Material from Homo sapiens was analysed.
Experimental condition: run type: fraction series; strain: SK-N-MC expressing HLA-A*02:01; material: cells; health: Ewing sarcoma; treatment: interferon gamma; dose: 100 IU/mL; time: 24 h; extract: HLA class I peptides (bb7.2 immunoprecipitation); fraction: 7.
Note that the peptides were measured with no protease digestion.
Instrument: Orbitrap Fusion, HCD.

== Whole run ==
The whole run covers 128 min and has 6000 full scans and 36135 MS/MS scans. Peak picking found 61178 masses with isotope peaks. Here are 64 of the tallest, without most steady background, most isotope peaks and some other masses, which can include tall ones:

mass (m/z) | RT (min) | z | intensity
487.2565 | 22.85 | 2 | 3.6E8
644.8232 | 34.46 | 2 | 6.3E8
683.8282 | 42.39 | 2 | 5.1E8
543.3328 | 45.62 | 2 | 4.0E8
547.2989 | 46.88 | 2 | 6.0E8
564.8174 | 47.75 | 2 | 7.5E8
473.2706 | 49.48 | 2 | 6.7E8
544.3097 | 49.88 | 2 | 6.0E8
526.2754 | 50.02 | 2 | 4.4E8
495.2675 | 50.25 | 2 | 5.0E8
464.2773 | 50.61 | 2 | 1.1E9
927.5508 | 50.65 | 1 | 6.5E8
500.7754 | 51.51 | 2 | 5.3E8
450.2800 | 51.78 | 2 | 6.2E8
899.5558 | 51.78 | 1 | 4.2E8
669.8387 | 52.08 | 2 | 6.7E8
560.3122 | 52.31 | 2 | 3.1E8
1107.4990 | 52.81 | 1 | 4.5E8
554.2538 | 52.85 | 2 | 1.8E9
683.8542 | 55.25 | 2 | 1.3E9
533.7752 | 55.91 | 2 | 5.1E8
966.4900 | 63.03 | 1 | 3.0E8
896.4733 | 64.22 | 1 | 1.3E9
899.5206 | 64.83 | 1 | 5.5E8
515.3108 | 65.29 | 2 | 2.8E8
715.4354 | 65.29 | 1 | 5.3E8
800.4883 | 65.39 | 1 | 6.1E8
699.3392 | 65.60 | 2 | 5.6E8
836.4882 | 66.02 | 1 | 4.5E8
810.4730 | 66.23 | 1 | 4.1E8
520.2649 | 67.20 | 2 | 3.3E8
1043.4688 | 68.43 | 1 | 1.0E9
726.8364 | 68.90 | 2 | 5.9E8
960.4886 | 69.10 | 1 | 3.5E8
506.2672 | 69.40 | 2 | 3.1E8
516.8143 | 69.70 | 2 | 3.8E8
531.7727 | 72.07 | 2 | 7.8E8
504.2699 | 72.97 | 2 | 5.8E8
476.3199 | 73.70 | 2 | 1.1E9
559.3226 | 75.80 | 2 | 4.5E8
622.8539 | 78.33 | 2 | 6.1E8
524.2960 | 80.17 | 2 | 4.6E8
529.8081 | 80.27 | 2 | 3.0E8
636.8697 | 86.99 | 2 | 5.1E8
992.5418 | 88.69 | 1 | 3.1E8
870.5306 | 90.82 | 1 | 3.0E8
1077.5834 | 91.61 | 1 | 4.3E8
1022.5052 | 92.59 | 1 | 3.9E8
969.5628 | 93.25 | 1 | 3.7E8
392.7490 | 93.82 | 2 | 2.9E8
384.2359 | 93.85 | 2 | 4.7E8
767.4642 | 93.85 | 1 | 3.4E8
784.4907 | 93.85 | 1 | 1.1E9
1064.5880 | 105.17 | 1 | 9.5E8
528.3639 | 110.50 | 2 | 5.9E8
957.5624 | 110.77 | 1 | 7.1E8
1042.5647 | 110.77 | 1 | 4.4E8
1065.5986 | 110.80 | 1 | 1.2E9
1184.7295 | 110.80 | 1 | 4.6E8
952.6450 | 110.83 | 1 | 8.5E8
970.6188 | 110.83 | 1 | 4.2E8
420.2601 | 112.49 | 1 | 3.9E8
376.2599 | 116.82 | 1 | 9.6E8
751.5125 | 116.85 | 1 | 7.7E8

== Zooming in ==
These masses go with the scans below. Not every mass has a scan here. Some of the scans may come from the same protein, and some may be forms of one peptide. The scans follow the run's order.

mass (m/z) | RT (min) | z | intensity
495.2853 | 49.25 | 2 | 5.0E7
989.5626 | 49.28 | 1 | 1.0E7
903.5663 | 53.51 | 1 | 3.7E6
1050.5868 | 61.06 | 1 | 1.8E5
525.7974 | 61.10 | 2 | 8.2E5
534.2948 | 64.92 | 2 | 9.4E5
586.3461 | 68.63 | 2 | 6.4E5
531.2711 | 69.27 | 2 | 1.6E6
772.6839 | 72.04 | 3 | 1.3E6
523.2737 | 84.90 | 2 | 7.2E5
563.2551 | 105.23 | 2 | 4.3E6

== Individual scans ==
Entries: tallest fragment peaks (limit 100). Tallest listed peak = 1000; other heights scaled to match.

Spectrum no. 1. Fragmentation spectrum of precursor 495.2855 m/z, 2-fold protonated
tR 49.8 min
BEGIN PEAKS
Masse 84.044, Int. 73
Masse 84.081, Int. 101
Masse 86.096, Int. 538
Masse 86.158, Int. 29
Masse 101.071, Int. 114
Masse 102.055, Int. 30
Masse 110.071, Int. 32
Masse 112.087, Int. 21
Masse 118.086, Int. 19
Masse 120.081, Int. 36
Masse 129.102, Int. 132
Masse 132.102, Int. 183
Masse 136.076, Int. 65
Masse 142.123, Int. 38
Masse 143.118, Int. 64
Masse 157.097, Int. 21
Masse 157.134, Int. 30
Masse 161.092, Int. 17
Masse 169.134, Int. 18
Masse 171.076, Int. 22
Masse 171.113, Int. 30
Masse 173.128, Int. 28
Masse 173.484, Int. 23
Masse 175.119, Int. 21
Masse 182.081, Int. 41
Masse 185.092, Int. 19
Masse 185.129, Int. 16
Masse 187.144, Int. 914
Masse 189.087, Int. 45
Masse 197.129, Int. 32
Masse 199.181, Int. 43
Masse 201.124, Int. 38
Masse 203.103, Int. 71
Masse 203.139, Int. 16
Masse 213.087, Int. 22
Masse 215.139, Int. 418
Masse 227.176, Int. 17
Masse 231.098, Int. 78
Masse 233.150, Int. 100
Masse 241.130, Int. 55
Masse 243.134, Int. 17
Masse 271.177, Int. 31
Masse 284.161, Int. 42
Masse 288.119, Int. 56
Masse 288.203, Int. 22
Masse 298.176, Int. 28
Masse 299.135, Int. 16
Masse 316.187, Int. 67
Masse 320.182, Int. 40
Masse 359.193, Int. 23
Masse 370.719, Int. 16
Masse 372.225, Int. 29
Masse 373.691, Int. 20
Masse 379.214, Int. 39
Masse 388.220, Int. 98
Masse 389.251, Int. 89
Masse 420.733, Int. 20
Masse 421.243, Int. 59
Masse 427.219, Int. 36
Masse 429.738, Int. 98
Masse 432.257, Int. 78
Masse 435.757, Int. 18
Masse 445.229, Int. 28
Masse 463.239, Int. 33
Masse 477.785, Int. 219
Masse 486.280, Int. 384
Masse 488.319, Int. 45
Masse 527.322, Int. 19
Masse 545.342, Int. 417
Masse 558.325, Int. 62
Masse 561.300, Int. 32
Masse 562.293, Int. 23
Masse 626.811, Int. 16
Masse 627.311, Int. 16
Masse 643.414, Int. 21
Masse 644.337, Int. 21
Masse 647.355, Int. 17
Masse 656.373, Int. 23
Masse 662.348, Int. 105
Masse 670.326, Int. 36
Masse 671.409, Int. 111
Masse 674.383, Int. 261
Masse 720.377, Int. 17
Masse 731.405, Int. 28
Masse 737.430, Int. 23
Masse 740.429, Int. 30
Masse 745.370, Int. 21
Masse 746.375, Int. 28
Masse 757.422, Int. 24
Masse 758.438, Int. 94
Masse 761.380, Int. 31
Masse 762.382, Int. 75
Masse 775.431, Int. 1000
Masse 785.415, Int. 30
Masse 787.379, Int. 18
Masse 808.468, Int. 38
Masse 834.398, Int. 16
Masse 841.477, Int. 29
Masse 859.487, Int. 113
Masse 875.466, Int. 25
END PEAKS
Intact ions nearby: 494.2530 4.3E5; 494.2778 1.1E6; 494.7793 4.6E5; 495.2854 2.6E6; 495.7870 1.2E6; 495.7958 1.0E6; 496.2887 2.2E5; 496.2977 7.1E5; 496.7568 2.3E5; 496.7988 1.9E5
Identified fragments: y1 +L = 132.102 | y2 +R = 288.203 | y3 +T = 389.251 | y4 +V = 488.319 | y5 +G = 545.342 | y6 +E = 674.383 | y7 +T = 775.431 | y7^2 = 388.220 | b2 +TL = 215.139 | b3 +T = 316.187 | b4 +E = 445.229 | b8^2 = 429.738 | y2-17 = 271.177 | y3-17 = 372.225 | y6-18 = 656.373 | y7-18 = 757.422 | y7-18^2 = 379.214 | y8-18^2 = 435.757 | b2-18 = 197.129 | b3-18 = 298.176 | b4-18 = 427.219 | b8-18^2 = 420.733 | a2 = 187.144 | p-18^2 = 486.280 | int GV-28 = 129.102 | int GV = 157.097 | int VT-28 = 173.128 | int VT = 201.124 | int TE-28 = 203.103 | int TE-18 = 213.087 | int TE = 231.098 | int TEG = 288.119 | Imm-E-18 = 84.044 | Imm-L/I = 86.096 | Imm-E = 102.055 | Imm-R-17 = 112.087
Suggested sequence: TLTEGVTRL
Confidence in the match: 99%

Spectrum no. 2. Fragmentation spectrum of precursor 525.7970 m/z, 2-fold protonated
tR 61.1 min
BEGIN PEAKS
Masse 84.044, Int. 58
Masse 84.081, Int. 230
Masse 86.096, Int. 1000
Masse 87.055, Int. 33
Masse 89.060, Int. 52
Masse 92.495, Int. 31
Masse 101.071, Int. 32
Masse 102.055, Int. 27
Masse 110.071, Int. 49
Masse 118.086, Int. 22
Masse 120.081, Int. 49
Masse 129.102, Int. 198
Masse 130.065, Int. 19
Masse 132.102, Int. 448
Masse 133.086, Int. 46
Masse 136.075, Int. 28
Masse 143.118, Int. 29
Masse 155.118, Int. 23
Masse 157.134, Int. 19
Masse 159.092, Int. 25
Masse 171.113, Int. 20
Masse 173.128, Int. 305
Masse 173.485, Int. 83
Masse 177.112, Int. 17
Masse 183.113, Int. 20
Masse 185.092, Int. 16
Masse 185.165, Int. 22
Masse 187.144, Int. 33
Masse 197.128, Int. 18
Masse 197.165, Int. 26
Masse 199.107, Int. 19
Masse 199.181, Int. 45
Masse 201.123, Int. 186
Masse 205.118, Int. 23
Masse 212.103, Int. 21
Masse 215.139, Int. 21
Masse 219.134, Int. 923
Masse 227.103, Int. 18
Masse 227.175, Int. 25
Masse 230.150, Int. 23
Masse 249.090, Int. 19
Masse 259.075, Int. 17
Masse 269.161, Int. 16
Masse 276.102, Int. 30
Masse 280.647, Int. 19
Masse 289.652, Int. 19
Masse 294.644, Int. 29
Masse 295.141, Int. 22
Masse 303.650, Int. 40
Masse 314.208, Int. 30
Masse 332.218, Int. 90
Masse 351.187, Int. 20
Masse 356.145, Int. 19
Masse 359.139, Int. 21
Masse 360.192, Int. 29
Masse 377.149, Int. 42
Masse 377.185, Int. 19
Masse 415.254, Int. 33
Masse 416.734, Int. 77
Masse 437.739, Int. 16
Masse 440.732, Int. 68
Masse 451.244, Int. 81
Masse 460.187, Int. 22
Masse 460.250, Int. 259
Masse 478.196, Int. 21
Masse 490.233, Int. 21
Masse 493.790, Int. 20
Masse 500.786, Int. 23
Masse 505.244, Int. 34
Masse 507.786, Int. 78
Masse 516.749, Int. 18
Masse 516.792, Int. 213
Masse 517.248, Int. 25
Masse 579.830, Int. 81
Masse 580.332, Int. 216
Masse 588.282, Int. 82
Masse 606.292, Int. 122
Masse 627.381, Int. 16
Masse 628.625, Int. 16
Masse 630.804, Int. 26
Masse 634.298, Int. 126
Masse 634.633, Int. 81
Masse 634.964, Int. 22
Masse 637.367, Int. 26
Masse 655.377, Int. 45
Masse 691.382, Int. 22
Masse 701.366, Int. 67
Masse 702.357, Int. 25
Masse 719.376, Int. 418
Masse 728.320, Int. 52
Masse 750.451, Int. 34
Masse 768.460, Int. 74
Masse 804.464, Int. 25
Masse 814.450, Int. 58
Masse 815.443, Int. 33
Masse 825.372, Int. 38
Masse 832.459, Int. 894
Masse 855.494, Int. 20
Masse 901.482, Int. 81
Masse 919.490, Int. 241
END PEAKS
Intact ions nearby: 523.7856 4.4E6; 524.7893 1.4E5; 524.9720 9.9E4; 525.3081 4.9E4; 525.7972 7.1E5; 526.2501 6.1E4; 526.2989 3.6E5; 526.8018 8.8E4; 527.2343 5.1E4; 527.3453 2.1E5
Identified fragments: y1 +L = 132.102 | y2 +S = 219.134 | y3 +L = 332.218 | b2 +KT = 230.150 | b3 +M[Oxidation] = 377.185 | b4 +Q = 505.244 | b5 +T = 606.292 | b5^2 = 303.650 | b6 +L = 719.376 | b6^2 = 360.192 | b7 +L = 832.459 | b7^2 = 416.734 | b8 +S = 919.490 | b8^2 = 460.250 | y2-18 = 201.123 | y3-18 = 314.208 | b5-18 = 588.282 | b5-18^2 = 294.644 | b6-64 = 655.377 | b6-18 = 701.366 | b6-18^2 = 351.187 | b7-64 = 768.460 | b7-18 = 814.450 | b8-64 = 855.494 | b8-18 = 901.482 | b8-18^2 = 451.244 | a6 = 691.382 | a7 = 804.464 | p-18^2 = 516.792 | int TL-28 = 187.144 | int TL-18 = 197.128 | int LL-28 = 199.181 | int TL = 215.139 | int LL = 227.175 | int TM[Oxidation] = 249.090 | int M[Oxidation]Q = 276.102 | int TM[Oxidation]Q-18 = 359.139 | int TM[Oxidation]Q = 377.149 | int TLLS = 415.254 | int TM[Oxidation]QT = 478.196 | int M[Oxidation]QTL = 490.233 | Imm-Q-17 = 84.044 | Imm-K-17 = 84.081 | Imm-L/I = 86.096 | Imm-Q = 101.071
Suggested sequence: KTM[Oxidation]QTLLSL
Confidence in the match: 99%

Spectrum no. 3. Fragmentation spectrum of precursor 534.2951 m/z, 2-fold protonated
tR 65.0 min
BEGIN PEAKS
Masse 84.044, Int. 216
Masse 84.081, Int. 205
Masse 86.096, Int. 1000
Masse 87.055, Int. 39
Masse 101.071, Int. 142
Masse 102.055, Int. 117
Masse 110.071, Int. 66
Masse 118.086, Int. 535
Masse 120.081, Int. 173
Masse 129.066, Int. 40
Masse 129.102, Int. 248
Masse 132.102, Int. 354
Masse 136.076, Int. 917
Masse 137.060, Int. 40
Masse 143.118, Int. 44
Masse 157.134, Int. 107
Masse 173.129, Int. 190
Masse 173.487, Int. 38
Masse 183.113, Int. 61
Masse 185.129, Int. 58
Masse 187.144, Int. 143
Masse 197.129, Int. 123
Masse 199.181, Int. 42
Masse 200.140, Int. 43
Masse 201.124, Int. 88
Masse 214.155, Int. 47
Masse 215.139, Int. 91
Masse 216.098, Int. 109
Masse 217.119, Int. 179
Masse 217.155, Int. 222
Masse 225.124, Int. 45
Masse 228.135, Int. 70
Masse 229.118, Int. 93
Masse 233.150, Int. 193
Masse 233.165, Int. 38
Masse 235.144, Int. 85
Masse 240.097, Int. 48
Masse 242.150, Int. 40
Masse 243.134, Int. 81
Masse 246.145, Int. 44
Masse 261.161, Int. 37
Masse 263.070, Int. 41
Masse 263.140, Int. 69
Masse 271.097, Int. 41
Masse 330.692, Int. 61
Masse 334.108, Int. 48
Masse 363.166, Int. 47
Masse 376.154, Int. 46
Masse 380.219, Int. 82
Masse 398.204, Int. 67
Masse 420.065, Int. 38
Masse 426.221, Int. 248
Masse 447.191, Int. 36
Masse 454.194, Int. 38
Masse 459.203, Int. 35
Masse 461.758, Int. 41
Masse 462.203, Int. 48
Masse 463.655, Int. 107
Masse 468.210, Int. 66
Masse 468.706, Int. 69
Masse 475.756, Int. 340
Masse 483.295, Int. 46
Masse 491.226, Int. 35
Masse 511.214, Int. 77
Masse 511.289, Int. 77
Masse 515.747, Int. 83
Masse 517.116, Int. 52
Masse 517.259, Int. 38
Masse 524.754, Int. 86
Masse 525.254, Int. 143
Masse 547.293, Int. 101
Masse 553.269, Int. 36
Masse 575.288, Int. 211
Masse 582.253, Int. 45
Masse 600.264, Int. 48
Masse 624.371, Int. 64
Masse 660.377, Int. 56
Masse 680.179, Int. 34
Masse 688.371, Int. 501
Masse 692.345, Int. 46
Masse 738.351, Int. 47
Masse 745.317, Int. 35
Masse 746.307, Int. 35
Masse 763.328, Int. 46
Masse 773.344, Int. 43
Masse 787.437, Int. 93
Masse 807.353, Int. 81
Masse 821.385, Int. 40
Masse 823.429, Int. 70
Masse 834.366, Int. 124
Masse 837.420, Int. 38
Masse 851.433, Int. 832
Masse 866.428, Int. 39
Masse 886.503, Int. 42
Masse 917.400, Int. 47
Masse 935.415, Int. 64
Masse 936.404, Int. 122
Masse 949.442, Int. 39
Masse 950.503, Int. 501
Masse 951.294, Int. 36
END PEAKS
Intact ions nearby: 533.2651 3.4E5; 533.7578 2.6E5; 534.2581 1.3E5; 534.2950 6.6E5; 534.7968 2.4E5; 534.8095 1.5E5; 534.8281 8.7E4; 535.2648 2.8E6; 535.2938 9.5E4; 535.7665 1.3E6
Identified fragments: y1 +V = 118.086 | y2 +V = 217.155 | y3 +Y = 380.219 | b2 +KA = 200.140 | b4 +DM[Oxidation] = 462.203 | b5 +I = 575.288 | b6 +I = 688.371 | b7 +Y = 851.433 | b7^2 = 426.221 | b8 +V = 950.503 | b8^2 = 475.756 | b2-17 = 183.113 | b4-64 = 398.204 | b5-64 = 511.289 | b6-64 = 624.371 | b7-64 = 787.437 | b8-64 = 886.503 | a5 = 547.293 | a6 = 660.377 | int YV-28 = 235.144 | int DM[Oxidation] = 263.070 | int YV = 263.140 | int ADM[Oxidation] = 334.108 | int DM[Oxidation]I = 376.154 | int ADM[Oxidation]I = 447.191 | Imm-K-17 = 84.081 | Imm-L/I = 86.096 | Imm-Y = 136.076
Suggested sequence: KADM[Oxidation]IIYVV
Confidence in the match: 99%

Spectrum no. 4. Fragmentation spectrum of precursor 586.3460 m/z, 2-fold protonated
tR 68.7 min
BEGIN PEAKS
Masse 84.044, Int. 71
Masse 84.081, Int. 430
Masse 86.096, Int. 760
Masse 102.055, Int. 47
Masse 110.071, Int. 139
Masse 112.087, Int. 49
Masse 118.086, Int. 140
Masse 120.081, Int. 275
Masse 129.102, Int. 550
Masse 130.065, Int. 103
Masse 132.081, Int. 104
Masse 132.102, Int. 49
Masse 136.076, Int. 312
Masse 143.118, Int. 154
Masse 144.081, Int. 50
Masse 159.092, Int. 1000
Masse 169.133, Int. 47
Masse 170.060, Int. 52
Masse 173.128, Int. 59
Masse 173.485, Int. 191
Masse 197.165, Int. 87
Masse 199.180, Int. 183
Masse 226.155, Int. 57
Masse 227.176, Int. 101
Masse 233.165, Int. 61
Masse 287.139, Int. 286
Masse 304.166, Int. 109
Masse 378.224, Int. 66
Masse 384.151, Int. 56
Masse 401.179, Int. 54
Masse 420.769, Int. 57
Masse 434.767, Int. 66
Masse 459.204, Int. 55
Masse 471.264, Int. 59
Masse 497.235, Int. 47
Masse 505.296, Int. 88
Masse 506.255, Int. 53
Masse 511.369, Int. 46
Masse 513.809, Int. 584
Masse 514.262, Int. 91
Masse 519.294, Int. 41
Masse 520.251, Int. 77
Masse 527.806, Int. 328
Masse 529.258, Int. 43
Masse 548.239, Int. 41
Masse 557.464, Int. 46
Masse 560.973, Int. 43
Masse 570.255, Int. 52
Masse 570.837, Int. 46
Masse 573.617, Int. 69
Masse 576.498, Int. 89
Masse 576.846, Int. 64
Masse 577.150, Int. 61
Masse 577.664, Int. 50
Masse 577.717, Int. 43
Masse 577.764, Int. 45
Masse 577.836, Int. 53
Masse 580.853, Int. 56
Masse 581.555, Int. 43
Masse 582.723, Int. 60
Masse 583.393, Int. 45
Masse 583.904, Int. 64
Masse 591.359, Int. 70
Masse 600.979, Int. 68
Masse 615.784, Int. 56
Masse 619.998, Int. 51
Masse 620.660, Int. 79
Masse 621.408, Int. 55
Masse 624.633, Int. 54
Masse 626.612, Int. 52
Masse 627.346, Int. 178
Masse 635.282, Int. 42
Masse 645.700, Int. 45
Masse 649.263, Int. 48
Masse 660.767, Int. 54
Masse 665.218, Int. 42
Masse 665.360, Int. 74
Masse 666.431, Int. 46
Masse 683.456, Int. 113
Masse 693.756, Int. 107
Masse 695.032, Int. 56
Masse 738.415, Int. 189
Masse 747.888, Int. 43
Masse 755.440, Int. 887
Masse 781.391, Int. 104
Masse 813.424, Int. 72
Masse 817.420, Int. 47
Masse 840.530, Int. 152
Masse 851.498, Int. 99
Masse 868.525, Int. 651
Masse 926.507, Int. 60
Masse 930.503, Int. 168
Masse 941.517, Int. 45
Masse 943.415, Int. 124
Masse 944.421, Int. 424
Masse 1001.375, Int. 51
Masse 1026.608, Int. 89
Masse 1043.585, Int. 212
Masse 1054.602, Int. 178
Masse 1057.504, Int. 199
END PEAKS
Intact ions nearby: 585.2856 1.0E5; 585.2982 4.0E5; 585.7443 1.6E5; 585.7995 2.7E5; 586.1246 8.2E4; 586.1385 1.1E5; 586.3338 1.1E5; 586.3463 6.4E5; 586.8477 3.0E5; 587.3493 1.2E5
Identified fragments: y1 +V = 118.086 | y2 +W = 304.166 | y6 = 817.420 | y7 +L = 930.503 | y8 +L = 1043.585 | b4 = 511.369 | b6 +ED = 755.440 | b6^2 = 378.224 | b7 +L = 868.525 | b7^2 = 434.767 | b8 +W = 1054.602 | b8^2 = 527.806 | y4-18 = 514.262 | b6-17 = 738.415 | b7-17 = 851.498 | b8-17^2 = 519.294 | a7 = 840.530 | a8 = 1026.608 | p-17^2 = 577.836 | int RED = 401.179 | Imm-E-18 = 84.044 | Imm-K-17 = 84.081 | Imm-L/I = 86.096 | Imm-E = 102.055 | Imm-R-17 = 112.087 | Imm-W = 159.092
Suggested sequence: KLLREDLWV
Confidence in the match: 99%

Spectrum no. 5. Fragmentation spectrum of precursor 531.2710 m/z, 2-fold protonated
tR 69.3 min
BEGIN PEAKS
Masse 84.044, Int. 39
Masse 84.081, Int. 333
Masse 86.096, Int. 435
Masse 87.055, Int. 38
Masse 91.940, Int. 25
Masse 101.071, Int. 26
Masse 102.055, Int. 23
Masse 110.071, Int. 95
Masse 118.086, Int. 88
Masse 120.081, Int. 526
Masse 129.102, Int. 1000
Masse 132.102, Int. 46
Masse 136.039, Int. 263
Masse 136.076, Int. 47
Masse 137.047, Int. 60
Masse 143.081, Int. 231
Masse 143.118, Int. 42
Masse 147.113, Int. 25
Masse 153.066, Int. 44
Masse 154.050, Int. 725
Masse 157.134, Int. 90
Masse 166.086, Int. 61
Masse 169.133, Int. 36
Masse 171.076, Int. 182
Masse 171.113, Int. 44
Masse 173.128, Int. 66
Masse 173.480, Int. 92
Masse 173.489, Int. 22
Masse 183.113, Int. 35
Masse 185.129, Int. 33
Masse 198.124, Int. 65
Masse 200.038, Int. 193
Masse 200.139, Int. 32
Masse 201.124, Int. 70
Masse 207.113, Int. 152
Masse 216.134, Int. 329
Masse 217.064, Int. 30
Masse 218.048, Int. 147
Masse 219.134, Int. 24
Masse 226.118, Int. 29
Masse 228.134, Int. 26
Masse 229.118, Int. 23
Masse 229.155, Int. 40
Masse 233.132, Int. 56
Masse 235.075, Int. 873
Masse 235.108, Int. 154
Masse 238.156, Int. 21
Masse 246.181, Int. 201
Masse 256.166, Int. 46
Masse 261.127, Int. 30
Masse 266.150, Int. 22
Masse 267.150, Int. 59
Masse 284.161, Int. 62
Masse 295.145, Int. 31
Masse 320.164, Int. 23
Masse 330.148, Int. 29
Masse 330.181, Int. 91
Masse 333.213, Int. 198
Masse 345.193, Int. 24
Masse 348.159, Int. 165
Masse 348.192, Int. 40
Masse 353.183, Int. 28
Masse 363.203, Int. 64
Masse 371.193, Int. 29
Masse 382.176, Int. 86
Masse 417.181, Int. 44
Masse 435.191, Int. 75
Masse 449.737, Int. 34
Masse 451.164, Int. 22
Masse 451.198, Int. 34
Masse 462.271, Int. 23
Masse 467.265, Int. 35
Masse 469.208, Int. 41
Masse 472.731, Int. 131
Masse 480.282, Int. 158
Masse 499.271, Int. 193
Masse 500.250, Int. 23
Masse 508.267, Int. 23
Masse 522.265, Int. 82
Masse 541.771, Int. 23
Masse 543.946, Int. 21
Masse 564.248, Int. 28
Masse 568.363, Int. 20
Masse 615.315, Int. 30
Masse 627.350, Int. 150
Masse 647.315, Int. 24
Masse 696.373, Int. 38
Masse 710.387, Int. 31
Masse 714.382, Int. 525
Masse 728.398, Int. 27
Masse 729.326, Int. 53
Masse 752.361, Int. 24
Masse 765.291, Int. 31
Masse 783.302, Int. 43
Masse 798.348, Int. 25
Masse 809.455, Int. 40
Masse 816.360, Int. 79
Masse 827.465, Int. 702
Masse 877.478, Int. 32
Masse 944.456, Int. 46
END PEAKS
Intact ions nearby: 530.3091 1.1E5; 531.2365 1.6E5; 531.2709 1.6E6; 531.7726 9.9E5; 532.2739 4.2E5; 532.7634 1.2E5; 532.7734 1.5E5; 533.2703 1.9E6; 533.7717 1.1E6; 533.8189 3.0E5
Identified fragments: y1 +V = 118.086 | y2 +K = 246.181 | y3 +S = 333.213 | y4 +F = 480.282 | y5 +F = 627.350 | y6 +S = 714.382 | y7 +I = 827.465 | b2 +SM[Oxidation] = 235.075 | b3 +I = 348.159 | b4 +S = 435.191 | b6 +FF = 729.326 | b7 +S = 816.360 | b8 +K = 944.456 | b8^2 = 472.731 | y2-17 = 229.155 | y4-18 = 462.271 | y6-18 = 696.373 | y7-18 = 809.455 | b2-64 = 171.076 | b2-18 = 217.064 | b3-64 = 284.161 | b3-18 = 330.148 | b4-64 = 371.193 | b4-18 = 417.181 | b5-18 = 564.248 | b7-64 = 752.361 | b7-18 = 798.348 | a3 = 320.164 | p-64^2 = 499.271 | p-18^2 = 522.265 | int IS-28 = 173.128 | int IS-18 = 183.113 | int SK-18 = 198.124 | int IS = 201.124 | int SF-28 = 207.113 | int SK = 216.134 | int M[Oxidation]I-28 = 233.132 | int SF = 235.108 | int M[Oxidation]I = 261.127 | int FF-28 = 267.150 | int FF = 295.145 | int ISF-18 = 330.181 | int FSK-18 = 345.193 | int ISF = 348.192 | int FSK = 363.203 | int SFF = 382.176 | int SFFS = 469.208 | Imm-K-17 = 84.081 | Imm-L/I = 86.096 | Imm-F = 120.081
Suggested sequence: SM[Oxidation]ISFFSKV
Confidence in the match: 99%

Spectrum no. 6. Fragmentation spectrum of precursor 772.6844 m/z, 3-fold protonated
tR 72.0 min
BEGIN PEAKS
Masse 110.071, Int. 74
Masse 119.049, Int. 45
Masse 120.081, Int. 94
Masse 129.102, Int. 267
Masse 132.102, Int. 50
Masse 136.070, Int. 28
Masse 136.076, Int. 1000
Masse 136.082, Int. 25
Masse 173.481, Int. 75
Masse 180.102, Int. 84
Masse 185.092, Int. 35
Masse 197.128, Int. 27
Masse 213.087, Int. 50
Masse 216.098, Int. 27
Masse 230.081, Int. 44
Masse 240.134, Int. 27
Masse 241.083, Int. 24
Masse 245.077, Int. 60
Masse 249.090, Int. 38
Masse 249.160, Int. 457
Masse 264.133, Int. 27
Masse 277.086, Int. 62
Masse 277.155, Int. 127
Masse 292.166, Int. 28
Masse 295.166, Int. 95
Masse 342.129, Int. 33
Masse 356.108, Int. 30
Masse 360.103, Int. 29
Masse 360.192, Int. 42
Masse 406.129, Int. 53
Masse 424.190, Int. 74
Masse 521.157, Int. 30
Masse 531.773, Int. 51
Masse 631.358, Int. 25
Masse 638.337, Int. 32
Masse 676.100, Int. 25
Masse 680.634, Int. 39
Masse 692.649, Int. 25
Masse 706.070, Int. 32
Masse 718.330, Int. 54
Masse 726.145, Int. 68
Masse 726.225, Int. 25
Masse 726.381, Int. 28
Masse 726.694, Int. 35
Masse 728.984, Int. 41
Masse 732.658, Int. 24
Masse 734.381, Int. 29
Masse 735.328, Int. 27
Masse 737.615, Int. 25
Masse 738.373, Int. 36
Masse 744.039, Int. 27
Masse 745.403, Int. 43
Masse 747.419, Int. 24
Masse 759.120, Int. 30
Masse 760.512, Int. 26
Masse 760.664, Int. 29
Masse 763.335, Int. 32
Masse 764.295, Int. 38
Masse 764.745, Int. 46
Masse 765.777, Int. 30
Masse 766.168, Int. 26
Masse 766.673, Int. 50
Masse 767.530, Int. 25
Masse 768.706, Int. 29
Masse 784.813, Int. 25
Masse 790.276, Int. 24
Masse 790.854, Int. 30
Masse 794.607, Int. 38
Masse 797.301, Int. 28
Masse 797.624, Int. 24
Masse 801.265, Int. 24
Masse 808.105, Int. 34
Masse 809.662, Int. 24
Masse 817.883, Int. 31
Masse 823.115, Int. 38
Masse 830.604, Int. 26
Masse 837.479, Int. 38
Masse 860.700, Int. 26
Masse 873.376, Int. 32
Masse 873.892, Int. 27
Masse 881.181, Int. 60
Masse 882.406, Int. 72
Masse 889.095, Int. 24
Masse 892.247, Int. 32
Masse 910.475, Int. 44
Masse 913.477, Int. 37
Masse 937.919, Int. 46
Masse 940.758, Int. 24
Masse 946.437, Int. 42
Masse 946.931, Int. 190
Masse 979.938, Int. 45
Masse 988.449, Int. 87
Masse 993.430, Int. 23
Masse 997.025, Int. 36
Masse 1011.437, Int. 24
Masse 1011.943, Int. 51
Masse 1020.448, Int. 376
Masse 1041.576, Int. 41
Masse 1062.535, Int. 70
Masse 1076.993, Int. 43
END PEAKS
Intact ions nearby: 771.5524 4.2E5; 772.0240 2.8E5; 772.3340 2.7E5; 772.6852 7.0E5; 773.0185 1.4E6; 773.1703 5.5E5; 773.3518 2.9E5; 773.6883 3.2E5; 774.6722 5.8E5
Identified fragments: y1 +I = 132.102 | y2 +Y = 295.166 | y7 = 913.477 | y8 +K = 1041.576 | y10^2 +AY = 638.337 | y13^2 +DED = 817.883 | y14^2 +E = 882.406 | y15^2 +E = 946.931 | y16^2 +M[Oxidation] = 1020.448 | y16^3 = 680.634 | y17^2 +L = 1076.993 | y17^3 = 718.330 | b2 +YL = 277.155 | b3 +M[Oxidation] = 424.190 | b6 +EED = 797.301 | b16^2 = 1011.437 | y14-17^2 = 873.892 | y15-18^2 = 937.919 | y16-64^2 = 988.449 | y16-17^2 = 1011.943 | b3-64 = 360.192 | a2 = 249.160 | p-18^3 = 766.673 | int SQ = 216.098 | int ED = 245.077 | int M[Oxidation]E-28 = 249.090 | int M[Oxidation]E = 277.086 | int YK = 292.166 | int DED = 360.103 | int M[Oxidation]EE = 406.129 | int M[Oxidation]EED = 521.157 | Imm-F = 120.081 | Imm-Y = 136.076
Suggested sequence: YLM[Oxidation]EEDEDAYKKQFSQYI
Confidence in the match: 99%

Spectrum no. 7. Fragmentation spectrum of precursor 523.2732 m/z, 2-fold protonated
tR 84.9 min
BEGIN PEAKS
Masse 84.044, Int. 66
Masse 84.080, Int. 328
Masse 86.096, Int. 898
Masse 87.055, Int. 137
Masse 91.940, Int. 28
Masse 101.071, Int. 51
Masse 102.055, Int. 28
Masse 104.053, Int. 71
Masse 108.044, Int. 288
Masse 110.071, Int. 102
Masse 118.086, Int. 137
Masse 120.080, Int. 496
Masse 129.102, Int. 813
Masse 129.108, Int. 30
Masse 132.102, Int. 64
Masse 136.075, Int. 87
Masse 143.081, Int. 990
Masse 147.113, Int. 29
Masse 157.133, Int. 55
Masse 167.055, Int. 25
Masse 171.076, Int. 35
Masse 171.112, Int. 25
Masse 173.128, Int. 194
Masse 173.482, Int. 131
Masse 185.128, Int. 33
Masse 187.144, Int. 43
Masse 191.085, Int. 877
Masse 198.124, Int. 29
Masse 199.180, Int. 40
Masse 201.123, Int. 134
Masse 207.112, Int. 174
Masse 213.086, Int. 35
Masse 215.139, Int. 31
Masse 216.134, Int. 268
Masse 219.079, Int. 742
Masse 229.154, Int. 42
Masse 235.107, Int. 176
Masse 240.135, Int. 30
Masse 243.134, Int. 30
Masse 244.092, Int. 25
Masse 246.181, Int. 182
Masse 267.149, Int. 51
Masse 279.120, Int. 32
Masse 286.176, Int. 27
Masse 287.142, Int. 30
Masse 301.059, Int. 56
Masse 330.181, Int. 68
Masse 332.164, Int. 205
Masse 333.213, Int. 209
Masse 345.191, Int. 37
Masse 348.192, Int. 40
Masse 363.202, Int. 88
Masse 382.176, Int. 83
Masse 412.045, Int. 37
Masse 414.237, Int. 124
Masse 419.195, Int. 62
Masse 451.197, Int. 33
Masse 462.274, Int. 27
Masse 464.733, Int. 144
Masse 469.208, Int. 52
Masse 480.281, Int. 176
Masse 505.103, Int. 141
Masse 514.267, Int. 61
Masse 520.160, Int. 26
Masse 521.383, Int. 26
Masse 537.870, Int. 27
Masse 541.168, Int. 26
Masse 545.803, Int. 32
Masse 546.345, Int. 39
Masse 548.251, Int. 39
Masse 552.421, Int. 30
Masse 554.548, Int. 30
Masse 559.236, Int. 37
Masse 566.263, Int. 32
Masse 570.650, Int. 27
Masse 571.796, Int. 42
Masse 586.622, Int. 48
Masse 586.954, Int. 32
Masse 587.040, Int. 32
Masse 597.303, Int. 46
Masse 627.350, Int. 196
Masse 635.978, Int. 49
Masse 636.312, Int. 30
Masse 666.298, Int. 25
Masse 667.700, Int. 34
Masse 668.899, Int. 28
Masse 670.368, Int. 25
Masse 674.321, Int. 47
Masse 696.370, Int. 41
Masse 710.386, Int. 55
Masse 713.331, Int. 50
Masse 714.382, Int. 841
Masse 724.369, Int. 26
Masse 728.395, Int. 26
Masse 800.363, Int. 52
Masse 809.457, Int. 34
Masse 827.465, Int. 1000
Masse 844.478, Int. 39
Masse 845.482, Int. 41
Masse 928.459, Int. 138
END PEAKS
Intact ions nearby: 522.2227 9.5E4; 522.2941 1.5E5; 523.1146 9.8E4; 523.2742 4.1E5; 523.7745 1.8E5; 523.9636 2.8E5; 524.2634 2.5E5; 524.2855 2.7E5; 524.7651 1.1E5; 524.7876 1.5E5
Relative to scan 5, the neutral mass is about 16.00 Da lighter. Recurring here: scan 5's y1, y2, y3, y4, y5, y6 and y7. Shifted by that mass: that scan's b2 to 219.079, b3 to 332.164, b4 to 419.195, b6 to 713.331, b7 to 800.363.
Identified fragments: y1 +V = 118.086 | y2 +K = 246.181 | y3 +S = 333.213 | y4 +F = 480.281 | y5 +F = 627.350 | y6 +S = 714.382 | y7 +I = 827.465 | y7^2 = 414.237 | b2 +SM = 219.079 | b3 +I = 332.164 | b4 +S = 419.195 | b5 +F = 566.263 | b6 +F = 713.331 | b7 +S = 800.363 | b8 +K = 928.459 | b8^2 = 464.733 | y2-17 = 229.154 | y4-18 = 462.274 | y6-18 = 696.370 | y7-18 = 809.457 | b5-18 = 548.251 | a2 = 191.085 | p-18^2 = 514.267 | int IS-28 = 173.128 | int SK-18 = 198.124 | int IS = 201.123 | int SF-28 = 207.112 | int SK = 216.134 | int SF = 235.107 | int ISF-18 = 330.181 | int FSK-18 = 345.191 | int ISF = 348.192 | int FSK = 363.202 | int SFF = 382.176 | int SFFS = 469.208 | Imm-K-17 = 84.080 | Imm-L/I = 86.096 | Imm-M = 104.053 | Imm-F = 120.080
Suggested sequence: SMISFFSKV
Confidence in the match: 99%

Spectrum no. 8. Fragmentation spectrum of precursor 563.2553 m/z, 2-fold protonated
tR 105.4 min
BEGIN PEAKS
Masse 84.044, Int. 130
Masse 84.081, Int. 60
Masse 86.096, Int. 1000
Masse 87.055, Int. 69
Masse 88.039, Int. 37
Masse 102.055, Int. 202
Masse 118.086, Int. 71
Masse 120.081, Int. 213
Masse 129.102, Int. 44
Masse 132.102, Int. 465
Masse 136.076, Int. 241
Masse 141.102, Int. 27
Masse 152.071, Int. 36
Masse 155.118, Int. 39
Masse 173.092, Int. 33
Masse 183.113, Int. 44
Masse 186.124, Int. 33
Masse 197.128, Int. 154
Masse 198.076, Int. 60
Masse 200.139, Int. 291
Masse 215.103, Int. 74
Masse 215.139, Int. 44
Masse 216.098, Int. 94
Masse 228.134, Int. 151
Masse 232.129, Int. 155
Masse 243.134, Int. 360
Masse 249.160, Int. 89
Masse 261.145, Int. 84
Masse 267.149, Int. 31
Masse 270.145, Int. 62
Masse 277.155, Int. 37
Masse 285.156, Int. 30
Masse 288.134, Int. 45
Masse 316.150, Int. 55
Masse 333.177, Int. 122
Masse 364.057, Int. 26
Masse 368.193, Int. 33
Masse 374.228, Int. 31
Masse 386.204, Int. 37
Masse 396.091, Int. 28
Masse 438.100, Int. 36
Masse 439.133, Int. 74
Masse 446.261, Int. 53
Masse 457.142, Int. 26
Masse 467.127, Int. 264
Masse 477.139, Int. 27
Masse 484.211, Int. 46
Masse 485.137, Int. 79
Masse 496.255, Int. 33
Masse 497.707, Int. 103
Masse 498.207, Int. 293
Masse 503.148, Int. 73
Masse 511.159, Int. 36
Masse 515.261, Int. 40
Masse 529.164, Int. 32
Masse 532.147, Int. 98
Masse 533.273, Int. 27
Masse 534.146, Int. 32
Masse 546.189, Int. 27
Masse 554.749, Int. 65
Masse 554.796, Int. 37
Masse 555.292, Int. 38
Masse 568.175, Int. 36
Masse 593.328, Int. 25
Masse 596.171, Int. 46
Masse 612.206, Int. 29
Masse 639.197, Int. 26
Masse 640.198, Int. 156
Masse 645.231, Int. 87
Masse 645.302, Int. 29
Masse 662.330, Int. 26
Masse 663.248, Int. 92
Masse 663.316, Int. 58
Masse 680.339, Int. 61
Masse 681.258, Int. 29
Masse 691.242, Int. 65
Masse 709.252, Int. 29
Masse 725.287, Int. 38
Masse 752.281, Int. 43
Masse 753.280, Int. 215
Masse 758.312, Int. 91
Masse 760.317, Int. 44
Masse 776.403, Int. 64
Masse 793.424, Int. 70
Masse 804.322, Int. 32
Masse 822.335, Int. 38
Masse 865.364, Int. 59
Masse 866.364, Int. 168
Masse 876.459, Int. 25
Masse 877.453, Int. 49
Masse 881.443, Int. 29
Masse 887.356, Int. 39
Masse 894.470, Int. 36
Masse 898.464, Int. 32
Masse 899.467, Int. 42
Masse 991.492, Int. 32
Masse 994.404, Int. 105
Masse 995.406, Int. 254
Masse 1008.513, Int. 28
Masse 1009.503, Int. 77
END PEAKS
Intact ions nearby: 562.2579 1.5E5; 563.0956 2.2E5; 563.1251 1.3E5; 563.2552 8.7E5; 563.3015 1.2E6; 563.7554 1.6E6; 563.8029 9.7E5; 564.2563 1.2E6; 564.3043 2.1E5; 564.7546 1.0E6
Identified fragments: none made
Suggested sequence: no reliable match
Some peaks fit a peptide that may have been co-isolated: NLGTFFITNV [z=2] - y1 = 118.086 | b2 = 228.134 | y2 = 232.129 | b3 = 285.156 | y3 = 333.177 | b4 = 386.204 | y4 = 446.261 | b5 = 533.273 | y5 = 593.328 | b6 = 680.339 | b7 = 793.424 | b8 = 894.470 | y8 = 898.464 | b9 = 1008.513

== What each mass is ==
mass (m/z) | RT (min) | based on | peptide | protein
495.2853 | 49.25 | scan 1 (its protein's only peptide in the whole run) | TLTEGVTRL | DDX31 (rests on one peptide)
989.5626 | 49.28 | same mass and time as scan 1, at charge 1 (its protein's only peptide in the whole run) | TLTEGVTRL | DDX31 (rests on one peptide)
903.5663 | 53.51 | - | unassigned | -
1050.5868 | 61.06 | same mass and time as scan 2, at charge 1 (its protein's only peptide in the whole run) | KTM[Oxidation]QTLLSL | HPRT1 (rests on one peptide)
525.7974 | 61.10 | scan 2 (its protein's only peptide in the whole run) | KTM[Oxidation]QTLLSL | HPRT1 (rests on one peptide)
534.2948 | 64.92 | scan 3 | KADM[Oxidation]IIYVV | RARS1
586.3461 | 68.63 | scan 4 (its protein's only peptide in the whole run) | KLLREDLWV | AMDHD2 (rests on one peptide)
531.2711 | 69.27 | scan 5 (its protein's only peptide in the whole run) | SM[Oxidation]ISFFSKV | MRO (rests on one peptide)
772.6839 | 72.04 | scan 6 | YLM[Oxidation]EEDEDAYKKQFSQYI | RPL5
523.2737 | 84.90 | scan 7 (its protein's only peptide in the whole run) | SMISFFSKV | MRO (rests on one peptide)
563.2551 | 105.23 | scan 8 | unassigned | -